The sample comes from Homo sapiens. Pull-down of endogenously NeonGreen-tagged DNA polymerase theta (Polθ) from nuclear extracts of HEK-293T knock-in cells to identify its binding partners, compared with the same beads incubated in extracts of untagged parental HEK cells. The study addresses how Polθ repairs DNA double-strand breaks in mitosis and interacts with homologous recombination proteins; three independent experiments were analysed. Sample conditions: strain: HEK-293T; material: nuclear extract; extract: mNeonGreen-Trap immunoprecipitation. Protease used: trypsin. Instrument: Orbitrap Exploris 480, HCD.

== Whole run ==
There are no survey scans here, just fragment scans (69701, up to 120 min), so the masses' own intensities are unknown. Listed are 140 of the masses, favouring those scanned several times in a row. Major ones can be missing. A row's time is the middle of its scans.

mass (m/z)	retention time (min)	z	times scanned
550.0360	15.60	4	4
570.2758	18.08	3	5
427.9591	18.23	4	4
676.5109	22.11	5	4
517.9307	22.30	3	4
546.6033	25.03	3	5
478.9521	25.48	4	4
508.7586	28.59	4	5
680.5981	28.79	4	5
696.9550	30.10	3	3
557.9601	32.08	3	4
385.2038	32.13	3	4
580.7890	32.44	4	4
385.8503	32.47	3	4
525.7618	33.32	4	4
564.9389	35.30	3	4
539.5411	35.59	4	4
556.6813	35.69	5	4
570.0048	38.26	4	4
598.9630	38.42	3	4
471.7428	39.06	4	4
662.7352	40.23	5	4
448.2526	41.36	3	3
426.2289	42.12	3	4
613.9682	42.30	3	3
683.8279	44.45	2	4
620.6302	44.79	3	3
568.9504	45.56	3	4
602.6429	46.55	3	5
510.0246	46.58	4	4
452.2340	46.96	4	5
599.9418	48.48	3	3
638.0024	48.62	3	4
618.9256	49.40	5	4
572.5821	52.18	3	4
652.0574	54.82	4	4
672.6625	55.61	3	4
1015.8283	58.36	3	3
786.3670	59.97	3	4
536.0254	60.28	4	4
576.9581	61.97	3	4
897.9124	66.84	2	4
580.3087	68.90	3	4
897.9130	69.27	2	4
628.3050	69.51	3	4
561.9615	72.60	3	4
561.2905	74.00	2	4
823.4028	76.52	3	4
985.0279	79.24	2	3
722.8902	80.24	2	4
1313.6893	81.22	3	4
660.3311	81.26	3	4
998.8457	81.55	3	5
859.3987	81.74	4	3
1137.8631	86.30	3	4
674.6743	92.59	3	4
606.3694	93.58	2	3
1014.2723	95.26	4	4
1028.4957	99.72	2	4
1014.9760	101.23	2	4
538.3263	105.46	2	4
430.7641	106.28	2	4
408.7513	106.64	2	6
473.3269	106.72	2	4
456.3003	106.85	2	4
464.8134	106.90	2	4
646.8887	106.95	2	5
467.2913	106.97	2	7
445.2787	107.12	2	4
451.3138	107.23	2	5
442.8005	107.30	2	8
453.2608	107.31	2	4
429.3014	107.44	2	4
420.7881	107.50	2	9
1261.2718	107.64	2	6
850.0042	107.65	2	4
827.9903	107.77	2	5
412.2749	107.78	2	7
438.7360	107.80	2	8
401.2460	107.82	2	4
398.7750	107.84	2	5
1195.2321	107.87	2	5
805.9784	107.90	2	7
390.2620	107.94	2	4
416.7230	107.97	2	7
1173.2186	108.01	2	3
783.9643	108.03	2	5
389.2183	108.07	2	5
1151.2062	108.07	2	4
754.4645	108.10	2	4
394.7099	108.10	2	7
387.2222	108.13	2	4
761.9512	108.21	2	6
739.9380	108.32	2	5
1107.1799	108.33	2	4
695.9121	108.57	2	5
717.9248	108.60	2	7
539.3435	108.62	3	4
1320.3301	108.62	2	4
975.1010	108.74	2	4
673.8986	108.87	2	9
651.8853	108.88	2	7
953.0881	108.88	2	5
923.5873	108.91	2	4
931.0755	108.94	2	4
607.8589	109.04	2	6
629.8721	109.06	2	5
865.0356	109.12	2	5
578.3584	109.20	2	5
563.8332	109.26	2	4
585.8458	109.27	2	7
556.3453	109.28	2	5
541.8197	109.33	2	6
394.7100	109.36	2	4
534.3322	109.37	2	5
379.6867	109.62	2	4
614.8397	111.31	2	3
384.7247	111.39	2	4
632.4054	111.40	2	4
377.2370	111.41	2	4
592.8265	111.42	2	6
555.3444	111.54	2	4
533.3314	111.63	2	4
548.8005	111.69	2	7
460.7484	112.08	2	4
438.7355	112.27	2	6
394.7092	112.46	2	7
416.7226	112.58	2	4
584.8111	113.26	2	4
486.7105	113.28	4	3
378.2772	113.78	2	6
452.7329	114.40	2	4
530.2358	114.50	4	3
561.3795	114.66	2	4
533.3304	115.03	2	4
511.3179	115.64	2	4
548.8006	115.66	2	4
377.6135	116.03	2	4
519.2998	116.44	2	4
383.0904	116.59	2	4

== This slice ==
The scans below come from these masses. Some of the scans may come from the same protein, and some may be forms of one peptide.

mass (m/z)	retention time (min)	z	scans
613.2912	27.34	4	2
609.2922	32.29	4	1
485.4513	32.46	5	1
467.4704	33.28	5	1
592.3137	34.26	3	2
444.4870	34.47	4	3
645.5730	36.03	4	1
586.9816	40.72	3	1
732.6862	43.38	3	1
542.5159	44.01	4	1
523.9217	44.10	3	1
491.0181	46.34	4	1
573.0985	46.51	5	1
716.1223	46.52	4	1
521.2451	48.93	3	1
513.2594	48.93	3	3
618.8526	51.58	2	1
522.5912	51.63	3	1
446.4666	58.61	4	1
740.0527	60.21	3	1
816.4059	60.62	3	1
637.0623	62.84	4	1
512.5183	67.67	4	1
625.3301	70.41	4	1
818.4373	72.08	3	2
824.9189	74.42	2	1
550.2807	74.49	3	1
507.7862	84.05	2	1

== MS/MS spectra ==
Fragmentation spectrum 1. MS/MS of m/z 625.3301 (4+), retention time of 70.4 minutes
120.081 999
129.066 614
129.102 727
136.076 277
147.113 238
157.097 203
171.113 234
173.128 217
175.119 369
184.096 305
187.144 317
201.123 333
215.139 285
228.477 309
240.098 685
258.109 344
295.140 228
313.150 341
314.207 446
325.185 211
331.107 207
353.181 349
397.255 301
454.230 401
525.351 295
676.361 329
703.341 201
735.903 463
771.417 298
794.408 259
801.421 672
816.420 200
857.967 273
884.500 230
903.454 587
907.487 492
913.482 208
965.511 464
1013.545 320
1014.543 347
Fragment assignments: 129.102: y1-H2O+, 147.113: y1+, 173.128: int(SL-CO), 187.144: int(LT-CO), 201.123: int(SL), 215.139: int(LT), 240.098: b2-H2O+, 258.109: b2+, 295.140: int(PSQ-H2O), 313.150: int(PSQ), 353.181: b3-H2O+, 397.255: y3+, 454.230: b4-H2O+, 525.351: y4+, 676.361: y17+++, 735.903: y12++, 771.417: y6+, 801.421: y13++, 857.967: y14++, 884.500: y7+, 913.482: y15-NH3++, 965.511: y16++, 1013.545: y8+, 1014.543: y8+ 13C
Matches:
1. EQLTPSQIMSLEKEIMDKHLK | 99%
From: Transcription factor A, mitochondrial (TFAM, Q00059)

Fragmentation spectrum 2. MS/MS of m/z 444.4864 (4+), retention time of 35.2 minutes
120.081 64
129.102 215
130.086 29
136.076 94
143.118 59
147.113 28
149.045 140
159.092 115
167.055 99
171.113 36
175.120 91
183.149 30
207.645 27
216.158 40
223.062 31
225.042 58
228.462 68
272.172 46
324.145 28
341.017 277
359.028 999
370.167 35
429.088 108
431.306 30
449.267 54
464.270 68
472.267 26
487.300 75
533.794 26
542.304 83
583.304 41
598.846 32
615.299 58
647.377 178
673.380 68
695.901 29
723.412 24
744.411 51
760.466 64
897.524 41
Fragment assignments: 143.118: a2+, 159.092: imm. W, 171.113: b2+, 175.120: y1+, 272.172: y2+, 487.300: y4+, 673.380: y5+, 744.411: y6+
Matches:
1. LGLKETQNM(+15.99)AWSKPR | 90%
From: Mitochondrial import inner membrane translocase subunit Tim23 (TIMM23, O14925)

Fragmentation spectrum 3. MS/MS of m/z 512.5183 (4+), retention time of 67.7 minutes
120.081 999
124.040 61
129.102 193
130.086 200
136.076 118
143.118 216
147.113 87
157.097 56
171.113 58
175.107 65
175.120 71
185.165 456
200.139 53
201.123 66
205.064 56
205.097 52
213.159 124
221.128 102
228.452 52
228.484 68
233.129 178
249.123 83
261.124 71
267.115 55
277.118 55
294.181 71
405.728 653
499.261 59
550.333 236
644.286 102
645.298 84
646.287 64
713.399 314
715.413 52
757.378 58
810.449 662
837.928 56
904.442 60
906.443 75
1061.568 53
Fragment assignments: 120.081: imm. F, 129.102: y1-H2O+, 130.086: y1-NH3+, 136.076: imm. Y, 147.113: y1+, 175.107: a2+, 294.181: y2+, 837.928: y13++, 1061.568: y8+
Matches:
1. TTGIVETHFTFKDLYFK | 90%
From: Guanine nucleotide-binding protein G(i) subunit alpha-3 (GNAI3, P08754)

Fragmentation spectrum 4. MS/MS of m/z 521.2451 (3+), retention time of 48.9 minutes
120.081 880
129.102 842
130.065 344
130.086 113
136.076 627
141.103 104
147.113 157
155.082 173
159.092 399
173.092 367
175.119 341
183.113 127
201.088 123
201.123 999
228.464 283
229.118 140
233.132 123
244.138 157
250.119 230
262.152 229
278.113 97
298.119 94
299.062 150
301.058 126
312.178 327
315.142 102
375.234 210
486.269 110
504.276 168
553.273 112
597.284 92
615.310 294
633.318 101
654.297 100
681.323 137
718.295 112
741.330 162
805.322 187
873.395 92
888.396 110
Fragment assignments: 136.076: imm. Y, 159.092: imm. W, 173.092: a2+, 175.119: y1+, 201.088: b2+, 244.138: y2-H2O+, 262.152: y2+, 375.234: y3+, 486.269: y4-H2O+, 504.276: y4+, 681.323: y10++
Matches:
1. AEWQVYKEEISR plus an aluminium ion in place of three protons (+23.958 Da), site not determined | 40%
2. something else | 60%
From: Transcription factor A, mitochondrial (TFAM, Q00059), if the peptide is right

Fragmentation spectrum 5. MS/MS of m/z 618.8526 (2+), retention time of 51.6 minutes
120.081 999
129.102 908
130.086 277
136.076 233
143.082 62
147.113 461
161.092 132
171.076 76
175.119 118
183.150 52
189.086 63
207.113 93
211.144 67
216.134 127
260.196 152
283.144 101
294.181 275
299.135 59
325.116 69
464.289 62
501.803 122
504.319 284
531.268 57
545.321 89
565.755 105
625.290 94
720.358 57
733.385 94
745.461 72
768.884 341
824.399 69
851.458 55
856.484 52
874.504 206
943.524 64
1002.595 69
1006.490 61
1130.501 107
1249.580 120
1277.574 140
Fragment assignments: 120.081: imm. F, 129.102: y1-H2O+, 130.086: y1-NH3+, 147.113: y1+, 183.150: int(LP-CO), 207.113: a2+, 211.144: int(LP), 216.134: int(SK), 294.181: y2+, 501.803: y8++, 504.319: y4+, 545.321: y9++, 733.385: b6+, 745.461: y6+, 874.504: y7+, 943.524: b8+, 1002.595: y8+
Matches:
1. FSKEQLPIFK | 99%
From: Transcription factor A, mitochondrial (TFAM, Q00059)

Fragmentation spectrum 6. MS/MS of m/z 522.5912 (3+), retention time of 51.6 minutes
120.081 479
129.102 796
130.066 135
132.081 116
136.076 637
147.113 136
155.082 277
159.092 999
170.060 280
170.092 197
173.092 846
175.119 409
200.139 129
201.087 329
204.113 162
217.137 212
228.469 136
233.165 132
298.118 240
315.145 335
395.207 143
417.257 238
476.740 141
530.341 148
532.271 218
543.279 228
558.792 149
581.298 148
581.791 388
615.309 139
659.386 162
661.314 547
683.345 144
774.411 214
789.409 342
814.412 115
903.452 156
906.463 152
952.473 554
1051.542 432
Fragment assignments: 136.076: imm. Y, 159.092: imm. W, 173.092: a2+, 175.119: y1+, 201.087: b2+, 315.145: int(WQ), 395.207: y6++, 476.740: y7++, 532.271: y4+, 581.298: y9-H2O++, 581.791: y9-NH3++, 661.314: y5+, 683.345: y10++, 789.409: y6+, 952.473: y7+, 1051.542: y8+
Matches:
1. AEWQVYKEEIS(+27.99)R | 85%
2. something else | 15%
From: Transcription factor A, mitochondrial (TFAM, Q00059)

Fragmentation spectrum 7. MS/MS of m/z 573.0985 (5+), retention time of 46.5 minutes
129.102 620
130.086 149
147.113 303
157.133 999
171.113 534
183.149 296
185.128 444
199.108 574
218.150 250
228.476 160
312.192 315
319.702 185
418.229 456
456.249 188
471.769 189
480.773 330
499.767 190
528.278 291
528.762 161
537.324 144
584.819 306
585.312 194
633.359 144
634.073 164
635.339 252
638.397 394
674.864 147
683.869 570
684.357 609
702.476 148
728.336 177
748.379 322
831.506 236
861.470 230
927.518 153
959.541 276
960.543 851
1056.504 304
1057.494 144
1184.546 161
Fragment assignments: 129.102: y1-H2O+, 130.086: y1-NH3+, 147.113: y1+, 171.113: a2+, 199.108: b2+, 312.192: b3+, 418.229: y4+, 456.249: y13+++, 499.767: y9++, 528.278: y10++, 584.819: y11++, 633.359: y6+, 635.339: y12++, 674.864: y13-H2O++, 683.869: y13++, 748.379: y7+, 861.470: y8+
Matches:
1. TPLPTLNERDTEQPTLGHLDSKPSSK | 99%
From: Serine/threonine-protein kinase MARK2 (MARK2, Q7KZI7)

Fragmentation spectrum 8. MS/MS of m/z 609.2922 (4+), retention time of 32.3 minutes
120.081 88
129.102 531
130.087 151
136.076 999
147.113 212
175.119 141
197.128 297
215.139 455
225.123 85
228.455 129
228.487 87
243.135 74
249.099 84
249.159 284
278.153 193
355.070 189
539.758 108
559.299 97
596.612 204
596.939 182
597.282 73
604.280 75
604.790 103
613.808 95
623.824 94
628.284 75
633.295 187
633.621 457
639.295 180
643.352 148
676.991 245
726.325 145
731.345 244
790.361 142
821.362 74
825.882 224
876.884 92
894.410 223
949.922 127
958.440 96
Fragment assignments: 129.102: y1-H2O+, 130.087: y1-NH3+, 136.076: imm. Y, 147.113: y1+, 215.139: a2+, 225.123: b2-H2O+, 243.135: b2+, 278.153: y2+, 539.758: y8++, 596.612: y14+++, 604.280: y9++, 604.790: precursor-H2O++++, 639.295: y15+++, 676.991: y16+++, 731.345: y17+++, 790.361: y12++, 821.362: y6+, 825.882: y13++, 894.410: y14++, 949.922: y15-NH3++, 958.440: y15++
Matches:
1. ELYIQHAKEDETRYHNEMK | 99%
From: Transcription factor A, mitochondrial (TFAM, Q00059)

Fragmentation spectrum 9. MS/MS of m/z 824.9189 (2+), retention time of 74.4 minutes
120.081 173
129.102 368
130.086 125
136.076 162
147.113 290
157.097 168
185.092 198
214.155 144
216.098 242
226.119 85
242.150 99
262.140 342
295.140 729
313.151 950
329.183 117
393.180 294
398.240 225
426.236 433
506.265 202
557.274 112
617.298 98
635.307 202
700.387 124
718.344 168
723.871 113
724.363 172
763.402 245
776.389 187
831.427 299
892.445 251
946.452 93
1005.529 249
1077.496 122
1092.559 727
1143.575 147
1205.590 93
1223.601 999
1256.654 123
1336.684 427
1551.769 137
Fragment assignments: 129.102: y1-H2O+, 130.086: y1-NH3+, 147.113: y1+, 157.097: a2+, 185.092: b2+, 214.155: int(QI-CO), 216.098: int(SQ), 242.150: int(QI), 262.140: y2+, 295.140: b3-H2O+, 313.151: b3+, 329.183: int(SQI), 393.180: y3+, 398.240: a4+, 426.236: b4+, 506.265: y4+, 557.274: b5+, 617.298: y5-H2O+, 635.307: y5+, 723.871: y12-H2O++, 724.363: y12-NH3++, 763.402: y6+, 776.389: y13++, 892.445: y7+, 1005.529: y8+, 1092.559: y9+, 1143.575: b10+, 1205.590: y10-H2O+, 1223.601: y10+, 1256.654: b11+, 1336.684: y11+, 1551.769: y13+
Matches:
1. PSQIMSLEKEIMDK | 99%
From: Transcription factor A, mitochondrial (TFAM, Q00059)

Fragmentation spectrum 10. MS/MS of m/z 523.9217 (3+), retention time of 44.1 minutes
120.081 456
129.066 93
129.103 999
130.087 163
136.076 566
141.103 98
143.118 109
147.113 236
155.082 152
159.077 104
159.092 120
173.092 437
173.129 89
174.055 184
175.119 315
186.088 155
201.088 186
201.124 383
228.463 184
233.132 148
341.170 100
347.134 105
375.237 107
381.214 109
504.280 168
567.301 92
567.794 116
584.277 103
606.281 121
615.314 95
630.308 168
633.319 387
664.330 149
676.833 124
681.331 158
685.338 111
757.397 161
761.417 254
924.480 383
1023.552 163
Against scan 6, the neutral mass is about 3.99 Da heavier. Recurring here: that scan's b2+ and y1+. Shifted by that mass, divided by the ion's charge: scan 6's y10++ to 685.338.
Fragment assignments: 136.076: imm. Y, 159.092: imm. W, 173.092: a2+, 173.129: int(IS-CO), 175.119: y1+, 201.088: b2+, 201.124: int(IS), 347.134: int(W(+31.99)Q), 375.237: y3+, 381.214: y6++, 504.280: y4+, 567.301: y9-H2O++, 567.794: y9-NH3++, 615.314: y5-H2O+, 633.319: y5+, 676.833: y10-NH3++, 685.338: y10++, 761.417: y6+, 924.480: y7+, 1023.552: y8+
Matches:
1. AEW(+31.99)QVYKEEISR | 90%
From: Transcription factor A, mitochondrial (TFAM, Q00059)

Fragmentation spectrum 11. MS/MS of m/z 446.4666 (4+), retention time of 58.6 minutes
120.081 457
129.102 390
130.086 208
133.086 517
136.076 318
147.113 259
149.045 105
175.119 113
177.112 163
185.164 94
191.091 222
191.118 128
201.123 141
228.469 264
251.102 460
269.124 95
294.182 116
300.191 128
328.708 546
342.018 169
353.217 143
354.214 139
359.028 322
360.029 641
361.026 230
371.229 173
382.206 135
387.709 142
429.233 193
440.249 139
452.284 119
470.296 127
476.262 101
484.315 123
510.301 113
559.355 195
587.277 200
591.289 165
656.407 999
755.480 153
Fragment assignments: 120.081: imm. F, 129.102: y1-H2O+, 130.086: y1-NH3+, 136.076: imm. Y, 147.113: y1+, 251.102: a2+, 300.191: y3-NH3+, 387.709: y7++, 587.277: y10++
Matches:
1. DYAFIHFDERDGAVK | 60%
2. something else | 40%
From: Heterogeneous nuclear ribonucleoprotein Q (SYNCRIP, O60506), if the peptide is right
Probably co-isolated: LGLSLVVPGGGIKK [z=3] - 371.229: b4+, 484.315: b5+, 559.355: y6+, 656.407: y7+, 755.480: y8+

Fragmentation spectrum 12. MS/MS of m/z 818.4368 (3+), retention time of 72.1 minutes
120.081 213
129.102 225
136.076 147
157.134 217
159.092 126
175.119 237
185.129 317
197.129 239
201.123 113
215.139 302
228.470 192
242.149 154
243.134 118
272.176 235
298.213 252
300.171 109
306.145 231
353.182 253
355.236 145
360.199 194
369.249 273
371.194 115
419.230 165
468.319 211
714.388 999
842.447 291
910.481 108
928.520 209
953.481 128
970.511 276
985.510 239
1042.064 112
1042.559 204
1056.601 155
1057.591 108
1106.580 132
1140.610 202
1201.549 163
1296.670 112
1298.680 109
Fragment assignments: 157.134: a2+, 175.119: y1+, 185.129: b2+, 201.123: int(LS), 242.149: int(LQ), 298.213: b3+, 360.199: y3+, 369.249: b4+, 468.319: b5+, 714.388: y7+, 842.447: y8+, 953.481: y9-NH3+, 970.511: y9+, 1140.610: y11+, 1296.670: b13-NH3+, 1298.680: y13+
Matches:
1. AIIAVLSTEEQSAGLQQPSGIGQR | 90%

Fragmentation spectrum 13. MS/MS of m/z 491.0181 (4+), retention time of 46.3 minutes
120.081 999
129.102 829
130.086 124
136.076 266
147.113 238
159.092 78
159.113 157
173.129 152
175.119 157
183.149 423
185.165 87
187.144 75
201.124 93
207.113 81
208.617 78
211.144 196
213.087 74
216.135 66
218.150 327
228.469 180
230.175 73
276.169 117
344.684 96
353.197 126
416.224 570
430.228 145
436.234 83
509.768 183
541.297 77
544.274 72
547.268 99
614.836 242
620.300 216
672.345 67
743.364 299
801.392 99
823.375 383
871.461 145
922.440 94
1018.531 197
Fragment assignments: 120.081: imm. F, 129.102: y1-H2O+, 130.086: y1-NH3+, 147.113: y1+, 183.149: int(LP-CO), 201.124: y2-NH3+, 207.113: a2+, 211.144: int(LP), 213.087: int(PD), 216.135: int(SK), 218.150: y2+, 276.169: int(FK), 430.228: y4+, 436.234: y8++, 509.768: y9++, 544.274: y5+, 614.836: y11++, 620.300: b5+, 743.364: y7+, 871.461: y8+, 1018.531: y9+
Matches:
1. FSKEQLPIFKAQNPDAK | 99%
From: Transcription factor A, mitochondrial (TFAM, Q00059)

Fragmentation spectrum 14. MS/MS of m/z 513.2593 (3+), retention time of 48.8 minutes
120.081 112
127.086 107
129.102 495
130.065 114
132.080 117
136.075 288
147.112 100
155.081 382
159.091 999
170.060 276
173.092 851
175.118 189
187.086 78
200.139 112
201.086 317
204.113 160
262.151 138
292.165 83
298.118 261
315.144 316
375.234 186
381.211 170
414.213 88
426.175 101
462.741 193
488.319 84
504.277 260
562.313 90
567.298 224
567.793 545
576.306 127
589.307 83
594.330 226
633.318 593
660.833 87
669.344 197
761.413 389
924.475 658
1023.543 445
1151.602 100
Against scan 6, this peptide measures about 28.00 Da lighter. The peaks in common include scan 6's b2+ and y1+. Moved by the same mass, divided by the ion's charge: that scan's y4+ to 504.277, y5+ to 633.318, y6+ to 761.413, y6++ to 381.211, y7+ to 924.475.
Fragment assignments: 136.075: imm. Y, 159.091: imm. W, 173.092: a2+, 175.118: y1+, 201.086: b2+, 262.151: y2+, 292.165: int(YK), 315.144: int(WQ), 375.234: y3+, 381.211: y6++, 414.213: int(WQV), 462.741: y7++, 504.277: y4+, 567.298: y9-H2O++, 567.793: y9-NH3++, 576.306: y9++, 633.318: y5+, 660.833: y10-NH3++, 669.344: y10++, 761.413: y6+, 924.475: y7+, 1023.543: y8+, 1151.602: y9+
Matches:
1. AEWQVYKEEISR | 99%
From: Transcription factor A, mitochondrial (TFAM, Q00059)

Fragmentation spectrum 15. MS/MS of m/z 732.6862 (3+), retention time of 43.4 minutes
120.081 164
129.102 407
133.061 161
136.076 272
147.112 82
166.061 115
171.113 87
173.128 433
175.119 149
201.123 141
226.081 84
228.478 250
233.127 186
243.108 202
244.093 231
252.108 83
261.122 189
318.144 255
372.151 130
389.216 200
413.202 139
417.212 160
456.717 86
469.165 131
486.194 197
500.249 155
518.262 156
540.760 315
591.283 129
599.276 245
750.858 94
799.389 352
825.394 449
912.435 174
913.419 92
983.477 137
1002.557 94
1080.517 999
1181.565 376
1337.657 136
Fragment assignments: 136.076: imm. Y, 173.128: int(VT-CO), 175.119: y1+, 201.123: int(VT), 226.081: b2-H2O+, 233.127: int(PY-CO), 243.108: int(QN), 244.093: b2+, 261.122: int(PY), 318.144: int(PYG), 372.151: b3+, 413.202: y8++, 417.212: int(PYGV), 456.717: y9++, 469.165: b4-NH3+, 486.194: b4+, 518.262: int(PYGVT), 540.760: y11++, 591.283: y12++, 599.276: b5+, 750.858: y15++, 799.389: y16++, 825.394: y8+, 912.435: y9+, 983.477: y10+, 1080.517: y11+, 1181.565: y12+, 1337.657: y14+
Matches:
1. DQQNLPYGVTPASPSGHSQGR | 99%
From: Serine/threonine-protein kinase MARK2 (MARK2, Q7KZI7)

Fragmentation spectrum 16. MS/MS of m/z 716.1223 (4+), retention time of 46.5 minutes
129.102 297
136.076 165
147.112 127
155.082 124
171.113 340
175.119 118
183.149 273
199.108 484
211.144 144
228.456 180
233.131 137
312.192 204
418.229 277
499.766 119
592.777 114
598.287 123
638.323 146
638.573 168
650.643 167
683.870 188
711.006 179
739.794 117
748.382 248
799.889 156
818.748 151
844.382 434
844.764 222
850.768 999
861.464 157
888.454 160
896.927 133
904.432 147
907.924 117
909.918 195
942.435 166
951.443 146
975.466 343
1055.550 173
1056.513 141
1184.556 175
Same neutral mass as scan 7, in a different charge state and at about the same time. The peaks in common include that scan's b2+, b3+, y1+, y4+, y7+, y8+, y9++ and y13++.
Fragment assignments: 129.102: y1-H2O+, 147.112: y1+, 171.113: a2+, 183.149: int(PL-CO), 199.108: b2+, 211.144: int(PL), 312.192: b3+, 418.229: y4+, 499.766: y9++, 638.323: y23++++, 638.573: y23++++ 13C, 683.870: y13++, 748.382: y7+, 850.768: y23+++, 861.464: y8+, 888.454: y24+++, 1055.550: y10+
Matches:
1. TPLPTLNERDTEQPTLGHLDSKPSSK | 90%
From: Serine/threonine-protein kinase MARK2 (MARK2, Q7KZI7)

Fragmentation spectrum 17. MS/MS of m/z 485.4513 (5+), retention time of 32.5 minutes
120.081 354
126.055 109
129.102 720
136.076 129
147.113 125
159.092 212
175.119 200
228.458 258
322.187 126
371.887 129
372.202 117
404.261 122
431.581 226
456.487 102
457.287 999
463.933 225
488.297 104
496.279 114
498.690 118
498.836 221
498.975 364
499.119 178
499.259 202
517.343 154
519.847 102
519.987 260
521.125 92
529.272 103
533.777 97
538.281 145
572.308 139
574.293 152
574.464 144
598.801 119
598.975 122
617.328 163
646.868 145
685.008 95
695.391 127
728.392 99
Fragment assignments: 129.102: y1-H2O+, 147.113: y1+, 159.092: imm. W, 404.261: y3+, 488.297: y8++, 517.343: y4+, 574.293: b6+, 617.328: y15+++, 728.392: y12++
Matches:
1. KSGVSDHWALDDHHALHLTRK | 90%
From: Methylcrotonoyl-CoA carboxylase beta chain, mitochondrial (MCCC2, Q9HCC0)

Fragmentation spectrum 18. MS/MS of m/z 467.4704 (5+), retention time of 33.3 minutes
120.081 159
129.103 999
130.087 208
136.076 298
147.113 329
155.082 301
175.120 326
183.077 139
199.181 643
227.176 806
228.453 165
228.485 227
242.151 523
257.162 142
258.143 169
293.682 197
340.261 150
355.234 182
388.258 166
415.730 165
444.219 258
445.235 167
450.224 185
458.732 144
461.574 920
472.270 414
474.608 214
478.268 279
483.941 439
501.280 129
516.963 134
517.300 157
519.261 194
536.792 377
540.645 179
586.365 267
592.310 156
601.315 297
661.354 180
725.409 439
Fragment assignments: 129.103: y1-H2O+, 130.087: y1-NH3+, 147.113: y1+, 257.162: y2-H2O+, 258.143: y2-NH3+, 293.682: y5++, 340.261: int(ILL), 388.258: y3+, 483.941: b13+++, 516.963: b14+++, 517.300: b14+++ 13C, 540.645: b15+++, 586.365: y5+, 725.409: b13++
Matches:
1. KGPILLHDNARPHVAQPTLQK | 90%
From: Histone-lysine N-methyltransferase SETMAR (SETMAR, Q53H47)

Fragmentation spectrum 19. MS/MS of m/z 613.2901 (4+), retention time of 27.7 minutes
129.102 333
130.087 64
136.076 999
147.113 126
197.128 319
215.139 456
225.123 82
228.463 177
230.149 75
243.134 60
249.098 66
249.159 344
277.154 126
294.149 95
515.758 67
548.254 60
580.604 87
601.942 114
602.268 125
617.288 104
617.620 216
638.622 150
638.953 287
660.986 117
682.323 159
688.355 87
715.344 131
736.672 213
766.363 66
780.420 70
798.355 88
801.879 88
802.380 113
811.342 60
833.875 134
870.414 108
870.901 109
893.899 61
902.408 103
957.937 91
Compared with scan 8, the neutral mass is about 15.99 Da heavier. The peaks in common include scan 8's b2+ and y1+. Shifted by that mass, divided by the ion's charge: that scan's y2+ to 294.149, y12++ to 798.355, y13++ to 833.875, y14++ to 902.408, y14+++ to 601.942.
Fragment assignments: 129.102: y1-H2O+, 130.087: y1-NH3+, 136.076: imm. Y, 147.113: y1+, 215.139: a2+, 225.123: b2-H2O+, 230.149: y2-CH4SO+, 243.134: b2+, 249.159: int(LY-CO), 277.154: int(LY), 294.149: y2+, 601.942: y14+++, 682.323: y16+++, 736.672: y17+++, 766.363: y12-CH4SO++, 798.355: y12++, 801.879: y13-CH4SO++, 802.380: y13-CH4SO++ 13C, 833.875: y13++, 870.414: y14-CH4SO++, 893.899: y14-NH3++, 902.408: y14++, 957.937: y15-NH3++
Matches:
1. ELYIQHAKEDETRYHNEM(+15.99)K | 90%
From: Transcription factor A, mitochondrial (TFAM, Q00059)

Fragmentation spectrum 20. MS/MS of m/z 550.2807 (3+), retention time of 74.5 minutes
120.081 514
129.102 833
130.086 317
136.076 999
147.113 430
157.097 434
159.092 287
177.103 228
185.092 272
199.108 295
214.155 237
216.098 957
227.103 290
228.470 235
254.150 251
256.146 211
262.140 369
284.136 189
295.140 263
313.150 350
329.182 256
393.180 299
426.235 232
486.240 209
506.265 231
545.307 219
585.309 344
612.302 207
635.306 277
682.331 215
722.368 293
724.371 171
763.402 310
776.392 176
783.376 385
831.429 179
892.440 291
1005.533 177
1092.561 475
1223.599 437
The same neutral mass as scan 9, in a different charge state and at about the same time. The peaks in common include scan 9's y4+, y5+, y6+, y7+, y8+, y9+, y10+ and y13++.
Fragment assignments: 129.102: y1-H2O+, 130.086: y1-NH3+, 147.113: y1+, 157.097: a2+, 185.092: b2+, 216.098: int(SQ), 262.140: y2+, 295.140: b3-H2O+, 313.150: b3+, 329.182: int(SQI), 393.180: y3+, 426.235: b4+, 506.265: y4+, 612.302: y10++, 635.306: y5+, 763.402: y6+, 776.392: y13++, 892.440: y7+, 1005.533: y8+, 1092.561: y9+, 1223.599: y10+
Matches:
1. PSQIMSLEKEIMDK | 99%
From: Transcription factor A, mitochondrial (TFAM, Q00059)

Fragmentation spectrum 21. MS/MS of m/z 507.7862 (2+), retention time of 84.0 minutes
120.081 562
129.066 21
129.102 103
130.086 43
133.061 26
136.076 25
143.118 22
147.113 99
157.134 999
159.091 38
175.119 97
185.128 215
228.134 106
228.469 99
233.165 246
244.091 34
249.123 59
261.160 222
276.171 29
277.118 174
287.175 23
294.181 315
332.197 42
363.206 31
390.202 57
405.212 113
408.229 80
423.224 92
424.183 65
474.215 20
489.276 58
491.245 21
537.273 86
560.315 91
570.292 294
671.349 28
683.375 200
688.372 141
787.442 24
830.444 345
Fragment assignments: 120.081: imm. F, 129.102: y1-H2O+, 130.086: y1-NH3+, 147.113: y1+, 157.134: a2+, 185.128: b2+, 233.165: int(IF-CO), 249.123: int(FE-CO), 261.160: int(IF), 276.171: y2-H2O+, 277.118: int(FE), 294.181: y2+, 332.197: b3+, 390.202: int(LFE), 405.212: y3-H2O+, 408.229: int(FLF), 423.224: y3+, 537.273: int(FLFE), 570.292: y4+, 683.375: y5+, 830.444: y6+
Matches:
1. AIFLFEFK | 99%
From: Histone-lysine N-methyltransferase SETMAR (SETMAR, Q53H47)

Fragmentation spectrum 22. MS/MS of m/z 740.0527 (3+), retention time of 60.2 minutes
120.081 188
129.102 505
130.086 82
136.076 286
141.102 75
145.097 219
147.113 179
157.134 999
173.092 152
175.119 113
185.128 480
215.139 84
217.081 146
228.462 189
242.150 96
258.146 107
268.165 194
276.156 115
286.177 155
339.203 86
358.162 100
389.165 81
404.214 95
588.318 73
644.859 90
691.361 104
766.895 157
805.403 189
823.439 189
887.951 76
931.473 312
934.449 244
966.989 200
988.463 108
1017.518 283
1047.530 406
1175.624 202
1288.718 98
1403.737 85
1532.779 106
Fragment assignments: 129.102: y1-H2O+, 130.086: y1-NH3+, 145.097: int(TA-CO), 147.113: y1+, 157.134: a2+, 173.092: int(TA), 185.128: b2+, 215.139: int(LT), 217.081: int(SE), 242.150: int(LQ), 258.146: y2-H2O+, 268.165: b3-H2O+, 276.156: y2+, 286.177: b3+, 339.203: b4-H2O+, 358.162: int(IED), 389.165: int(TASE), 404.214: y3+, 588.318: y10++, 644.859: y11++, 691.361: y6+, 766.895: y13++, 805.403: y7+, 823.439: y14++, 887.951: y15++, 931.473: y16++, 934.449: y8+, 966.989: y17++, 1017.518: y18++, 1047.530: y9+, 1175.624: y10+, 1288.718: y11+, 1403.737: y12+, 1532.779: y13+
Matches:
1. ALTASEIEDLKLENSSLQEK | 99%
From: Hyaluronan mediated motility receptor (HMMR, O75330)

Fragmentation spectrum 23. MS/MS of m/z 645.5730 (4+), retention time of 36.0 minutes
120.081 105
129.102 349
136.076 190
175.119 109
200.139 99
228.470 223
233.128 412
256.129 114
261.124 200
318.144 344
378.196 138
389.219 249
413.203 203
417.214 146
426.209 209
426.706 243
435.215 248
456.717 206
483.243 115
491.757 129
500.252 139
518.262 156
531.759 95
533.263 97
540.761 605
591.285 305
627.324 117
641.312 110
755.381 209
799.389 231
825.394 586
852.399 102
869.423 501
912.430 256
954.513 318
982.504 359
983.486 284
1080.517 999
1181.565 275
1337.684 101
Relative to scan 15, this peptide measures about 383.23 Da heavier. Shared peaks include scan 15's y8++, y9+, y9++, y11+, y11++, y12+, y12++ and y16++. Moved by the same mass: that scan's b2+ to 627.324 (b5+ here), b3+ to 755.381 (b6+ here), b4+ to 869.423 (b7+ here), b5+ to 982.504 (b8+ here).
Fragment assignments: 136.076: imm. Y, 175.119: y1+, 200.139: a2+, 233.128: int(PY-CO), 256.129: int(PAS), 261.124: int(PY), 318.144: int(PYG), 378.196: b6++, 413.203: y8++, 417.214: int(PYGV), 426.209: b7-H2O++, 426.706: b7-NH3++, 435.215: b7++, 456.717: y9++, 483.243: b8-NH3++, 491.757: b8++, 518.262: int(PYGVT), 531.759: y11-H2O++, 533.263: y16+++, 540.761: y11++, 591.285: y12++, 627.324: b5+, 641.312: y6+, 755.381: b6+, 799.389: y16++, 825.394: y8+, 852.399: b7-NH3+, 869.423: b7+, 912.430: y9+, 954.513: a8+, 982.504: b8+, 1080.517: y11+, 1181.565: y12+
Matches:
1. QVRDQQNLPYGVTPASPSGHSQGR | 90%
From: Serine/threonine-protein kinase MARK2 (MARK2, Q7KZI7)

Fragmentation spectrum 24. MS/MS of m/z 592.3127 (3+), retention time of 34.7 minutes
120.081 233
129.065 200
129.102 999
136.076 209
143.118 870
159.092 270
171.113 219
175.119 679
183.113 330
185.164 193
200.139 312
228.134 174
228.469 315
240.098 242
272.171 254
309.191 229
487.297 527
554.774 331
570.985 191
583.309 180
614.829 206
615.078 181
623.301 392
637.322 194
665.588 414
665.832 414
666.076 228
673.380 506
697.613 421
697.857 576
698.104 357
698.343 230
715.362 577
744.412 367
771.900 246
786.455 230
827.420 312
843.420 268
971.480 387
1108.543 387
The same neutral mass as scan 2, at another charge. Shared peaks include that scan's b2+, y1+, y2+, y4+, y5+ and y6+.
Fragment assignments: 143.118: a2+, 159.092: imm. W, 171.113: b2+, 175.119: y1+, 272.171: y2+, 487.297: y4+, 570.985: precursor-CH4SO+++, 673.380: y5+, 744.412: y6+
Matches:
1. LGLKETQNM(+15.99)AWSKPR | 90%
From: Mitochondrial import inner membrane translocase subunit Tim23 (TIMM23, O14925)

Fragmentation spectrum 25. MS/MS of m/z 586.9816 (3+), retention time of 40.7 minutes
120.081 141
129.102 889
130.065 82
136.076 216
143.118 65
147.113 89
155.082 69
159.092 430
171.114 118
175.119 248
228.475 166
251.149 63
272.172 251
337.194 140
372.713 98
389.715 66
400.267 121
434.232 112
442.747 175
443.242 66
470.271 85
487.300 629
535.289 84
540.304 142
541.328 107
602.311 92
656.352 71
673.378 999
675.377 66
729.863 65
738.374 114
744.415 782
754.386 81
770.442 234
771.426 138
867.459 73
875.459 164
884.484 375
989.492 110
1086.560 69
Against scan 24, the neutral mass is about 15.99 Da lighter. The peaks in common include scan 24's b2+, y1+, y2+, y4+, y5+ and y6+.
Fragment assignments: 143.118: a2+, 159.092: imm. W, 171.114: b2+, 175.119: y1+, 272.172: y2+, 337.194: y5++, 372.713: y6++, 400.267: y3+, 434.232: b8-NH3++, 442.747: b8++, 470.271: y4-NH3+, 487.300: y4+, 541.328: b5+, 656.352: y5-NH3+, 673.378: y5+, 729.863: y12-NH3++, 738.374: y12++, 744.415: y6+, 770.442: b7+, 867.459: b8-NH3+, 875.459: y7+, 884.484: b8+, 989.492: y8+, 1086.560: b10+
Matches:
1. LGLKETQNMAWSKPR | 99%
From: Mitochondrial import inner membrane translocase subunit Tim23 (TIMM23, O14925)

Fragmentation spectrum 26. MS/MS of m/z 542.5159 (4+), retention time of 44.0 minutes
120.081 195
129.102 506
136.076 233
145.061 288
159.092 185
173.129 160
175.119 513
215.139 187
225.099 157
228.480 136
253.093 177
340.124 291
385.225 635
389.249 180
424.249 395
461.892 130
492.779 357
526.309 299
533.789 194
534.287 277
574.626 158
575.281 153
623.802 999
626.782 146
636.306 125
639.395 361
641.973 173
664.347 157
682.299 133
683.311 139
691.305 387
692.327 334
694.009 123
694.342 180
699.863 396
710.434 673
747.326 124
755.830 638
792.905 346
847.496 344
Fragment assignments: 145.061: b2+, 159.092: imm. W, 175.119: y1+, 215.139: int(LT), 225.099: int(DH-CO), 253.093: int(DH), 340.124: int(SDH), 389.249: y3+, 424.249: y7++, 492.779: y8++, 526.309: y4+, 574.626: y14+++, 639.395: y5+, 641.973: y16+++, 664.347: y11++, 694.009: y18+++, 694.342: y18+++ 13C, 699.863: y12++, 710.434: y6+, 755.830: b14-H2O++, 792.905: y13++, 847.496: y7+
Matches:
1. SGVSDHWALDDHHALHLTR | 99%
From: Methylcrotonoyl-CoA carboxylase beta chain, mitochondrial (MCCC2, Q9HCC0)

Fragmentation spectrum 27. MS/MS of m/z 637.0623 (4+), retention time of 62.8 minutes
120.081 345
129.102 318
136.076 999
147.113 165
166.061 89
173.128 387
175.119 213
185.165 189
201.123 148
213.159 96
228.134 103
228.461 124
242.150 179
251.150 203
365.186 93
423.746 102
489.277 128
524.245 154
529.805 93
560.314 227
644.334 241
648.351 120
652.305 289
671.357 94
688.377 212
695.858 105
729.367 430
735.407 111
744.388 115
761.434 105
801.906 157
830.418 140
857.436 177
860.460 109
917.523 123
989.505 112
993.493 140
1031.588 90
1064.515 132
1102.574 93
Fragment assignments: 129.102: y1-H2O+, 136.076: imm. Y, 147.113: y1+, 228.134: int(VAG), 524.245: b5+, 644.334: y11++, 652.305: b7+, 744.388: y13++, 801.906: y14++, 860.460: y7+, 989.505: y8+, 1102.574: y9+
Matches:
1. HSAEVAGYQDSIGQLENDLRNTK | 90%
From: Alpha-internexin (INA, Q16352)

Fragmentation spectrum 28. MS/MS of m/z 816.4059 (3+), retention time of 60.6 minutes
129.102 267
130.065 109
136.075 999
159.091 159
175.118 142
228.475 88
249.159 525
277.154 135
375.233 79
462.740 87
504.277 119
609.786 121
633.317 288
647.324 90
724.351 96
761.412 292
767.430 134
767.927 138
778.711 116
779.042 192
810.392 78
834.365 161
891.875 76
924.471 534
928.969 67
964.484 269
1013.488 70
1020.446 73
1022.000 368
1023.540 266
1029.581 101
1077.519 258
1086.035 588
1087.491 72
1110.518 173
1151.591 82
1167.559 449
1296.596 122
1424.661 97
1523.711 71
Against scan 14, the neutral mass is about 909.44 Da heavier. Shared peaks include that scan's y3+, y4+, y5+, y6+, y7+, y7++, y8+ and y9+. Shifted by that mass: scan 14's b2+ to 1110.518 (b9+ here).
Fragment assignments: 136.075: imm. Y, 159.091: imm. W, 175.118: y1+, 249.159: a2+, 277.154: b2+, 375.233: y3+, 462.740: y7++, 504.277: y4+, 633.317: y5+, 724.351: y17+++, 761.412: y6+, 778.711: y18+++, 779.042: y18+++ 13C, 810.392: precursor-H2O+++, 924.471: y7+, 928.969: y14++, 964.484: y15++, 1013.488: y16-NH3++, 1022.000: y16++, 1023.540: y8+, 1077.519: y17-NH3++, 1086.035: y17++, 1110.518: b9+, 1151.591: y9+, 1167.559: y18++, 1296.596: b10+, 1424.661: b11+, 1523.711: b12+
Matches:
1. IYQDAYRAEWQVYKEEISR | 99%
From: Transcription factor A, mitochondrial (TFAM, Q00059)

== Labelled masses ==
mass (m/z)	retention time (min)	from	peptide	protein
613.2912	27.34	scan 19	ELYIQHAKEDETRYHNEM(+15.99)K	TFAM
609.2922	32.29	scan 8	ELYIQHAKEDETRYHNEMK	TFAM
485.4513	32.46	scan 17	KSGVSDHWALDDHHALHLTRK	MCCC2
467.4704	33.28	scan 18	KGPILLHDNARPHVAQPTLQK	SETMAR
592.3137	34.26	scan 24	LGLKETQNM(+15.99)AWSKPR	TIMM23
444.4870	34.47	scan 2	LGLKETQNM(+15.99)AWSKPR	TIMM23
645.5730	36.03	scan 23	QVRDQQNLPYGVTPASPSGHSQGR	MARK2
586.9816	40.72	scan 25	LGLKETQNMAWSKPR	TIMM23
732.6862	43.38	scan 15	DQQNLPYGVTPASPSGHSQGR	MARK2
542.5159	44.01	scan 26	SGVSDHWALDDHHALHLTR	MCCC2
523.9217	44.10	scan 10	AEW(+31.99)QVYKEEISR	TFAM
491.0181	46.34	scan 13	FSKEQLPIFKAQNPDAK	TFAM
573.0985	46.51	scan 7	TPLPTLNERDTEQPTLGHLDSKPSSK	MARK2
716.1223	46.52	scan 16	TPLPTLNERDTEQPTLGHLDSKPSSK	MARK2
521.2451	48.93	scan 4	AEWQVYKEEISR, carrying an aluminium ion in place of three protons (+23.958 Da) at an undetermined site (only a guess)	TFAM, if the peptide is right
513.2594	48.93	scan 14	AEWQVYKEEISR	TFAM
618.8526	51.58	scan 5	FSKEQLPIFK	TFAM
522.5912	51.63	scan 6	AEWQVYKEEIS(+27.99)R	TFAM
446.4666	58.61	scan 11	DYAFIHFDERDGAVK (uncertain)	SYNCRIP, if the peptide is right
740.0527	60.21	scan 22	ALTASEIEDLKLENSSLQEK	HMMR
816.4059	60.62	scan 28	IYQDAYRAEWQVYKEEISR	TFAM
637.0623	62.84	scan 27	HSAEVAGYQDSIGQLENDLRNTK	INA
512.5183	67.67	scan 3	TTGIVETHFTFKDLYFK	GNAI3
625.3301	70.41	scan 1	EQLTPSQIMSLEKEIMDKHLK	TFAM
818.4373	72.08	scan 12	AIIAVLSTEEQSAGLQQPSGIGQR	-
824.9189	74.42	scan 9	PSQIMSLEKEIMDK	TFAM
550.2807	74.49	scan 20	PSQIMSLEKEIMDK	TFAM
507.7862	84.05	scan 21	AIFLFEFK	SETMAR

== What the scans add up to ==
- Scans 1, 5, 6, 8, 9, 10, 13, 14, 19, 20 and 28: 7 peptides of Transcription factor A, mitochondrial (TFAM, Q00059). These scans cover residues 60-76, 98-116, 119-139 and 198-216 of its 246 residues. Scan 4 may belong here too.
- Scans 7, 15, 16 and 23: 3 peptides of Serine/threonine-protein kinase MARK2 (MARK2, Q7KZI7). These scans cover residues 6-31 and 604-627 of its 788 residues.
- Scans 17 and 26: 2 peptides of Methylcrotonoyl-CoA carboxylase beta chain, mitochondrial (MCCC2, Q9HCC0). These scans cover residues 269-289 of its 563 residues.
- Scans 18 and 21: 2 peptides of Histone-lysine N-methyltransferase SETMAR (SETMAR, Q53H47). These scans cover residues 353-360 and 581-601 of its 684 residues.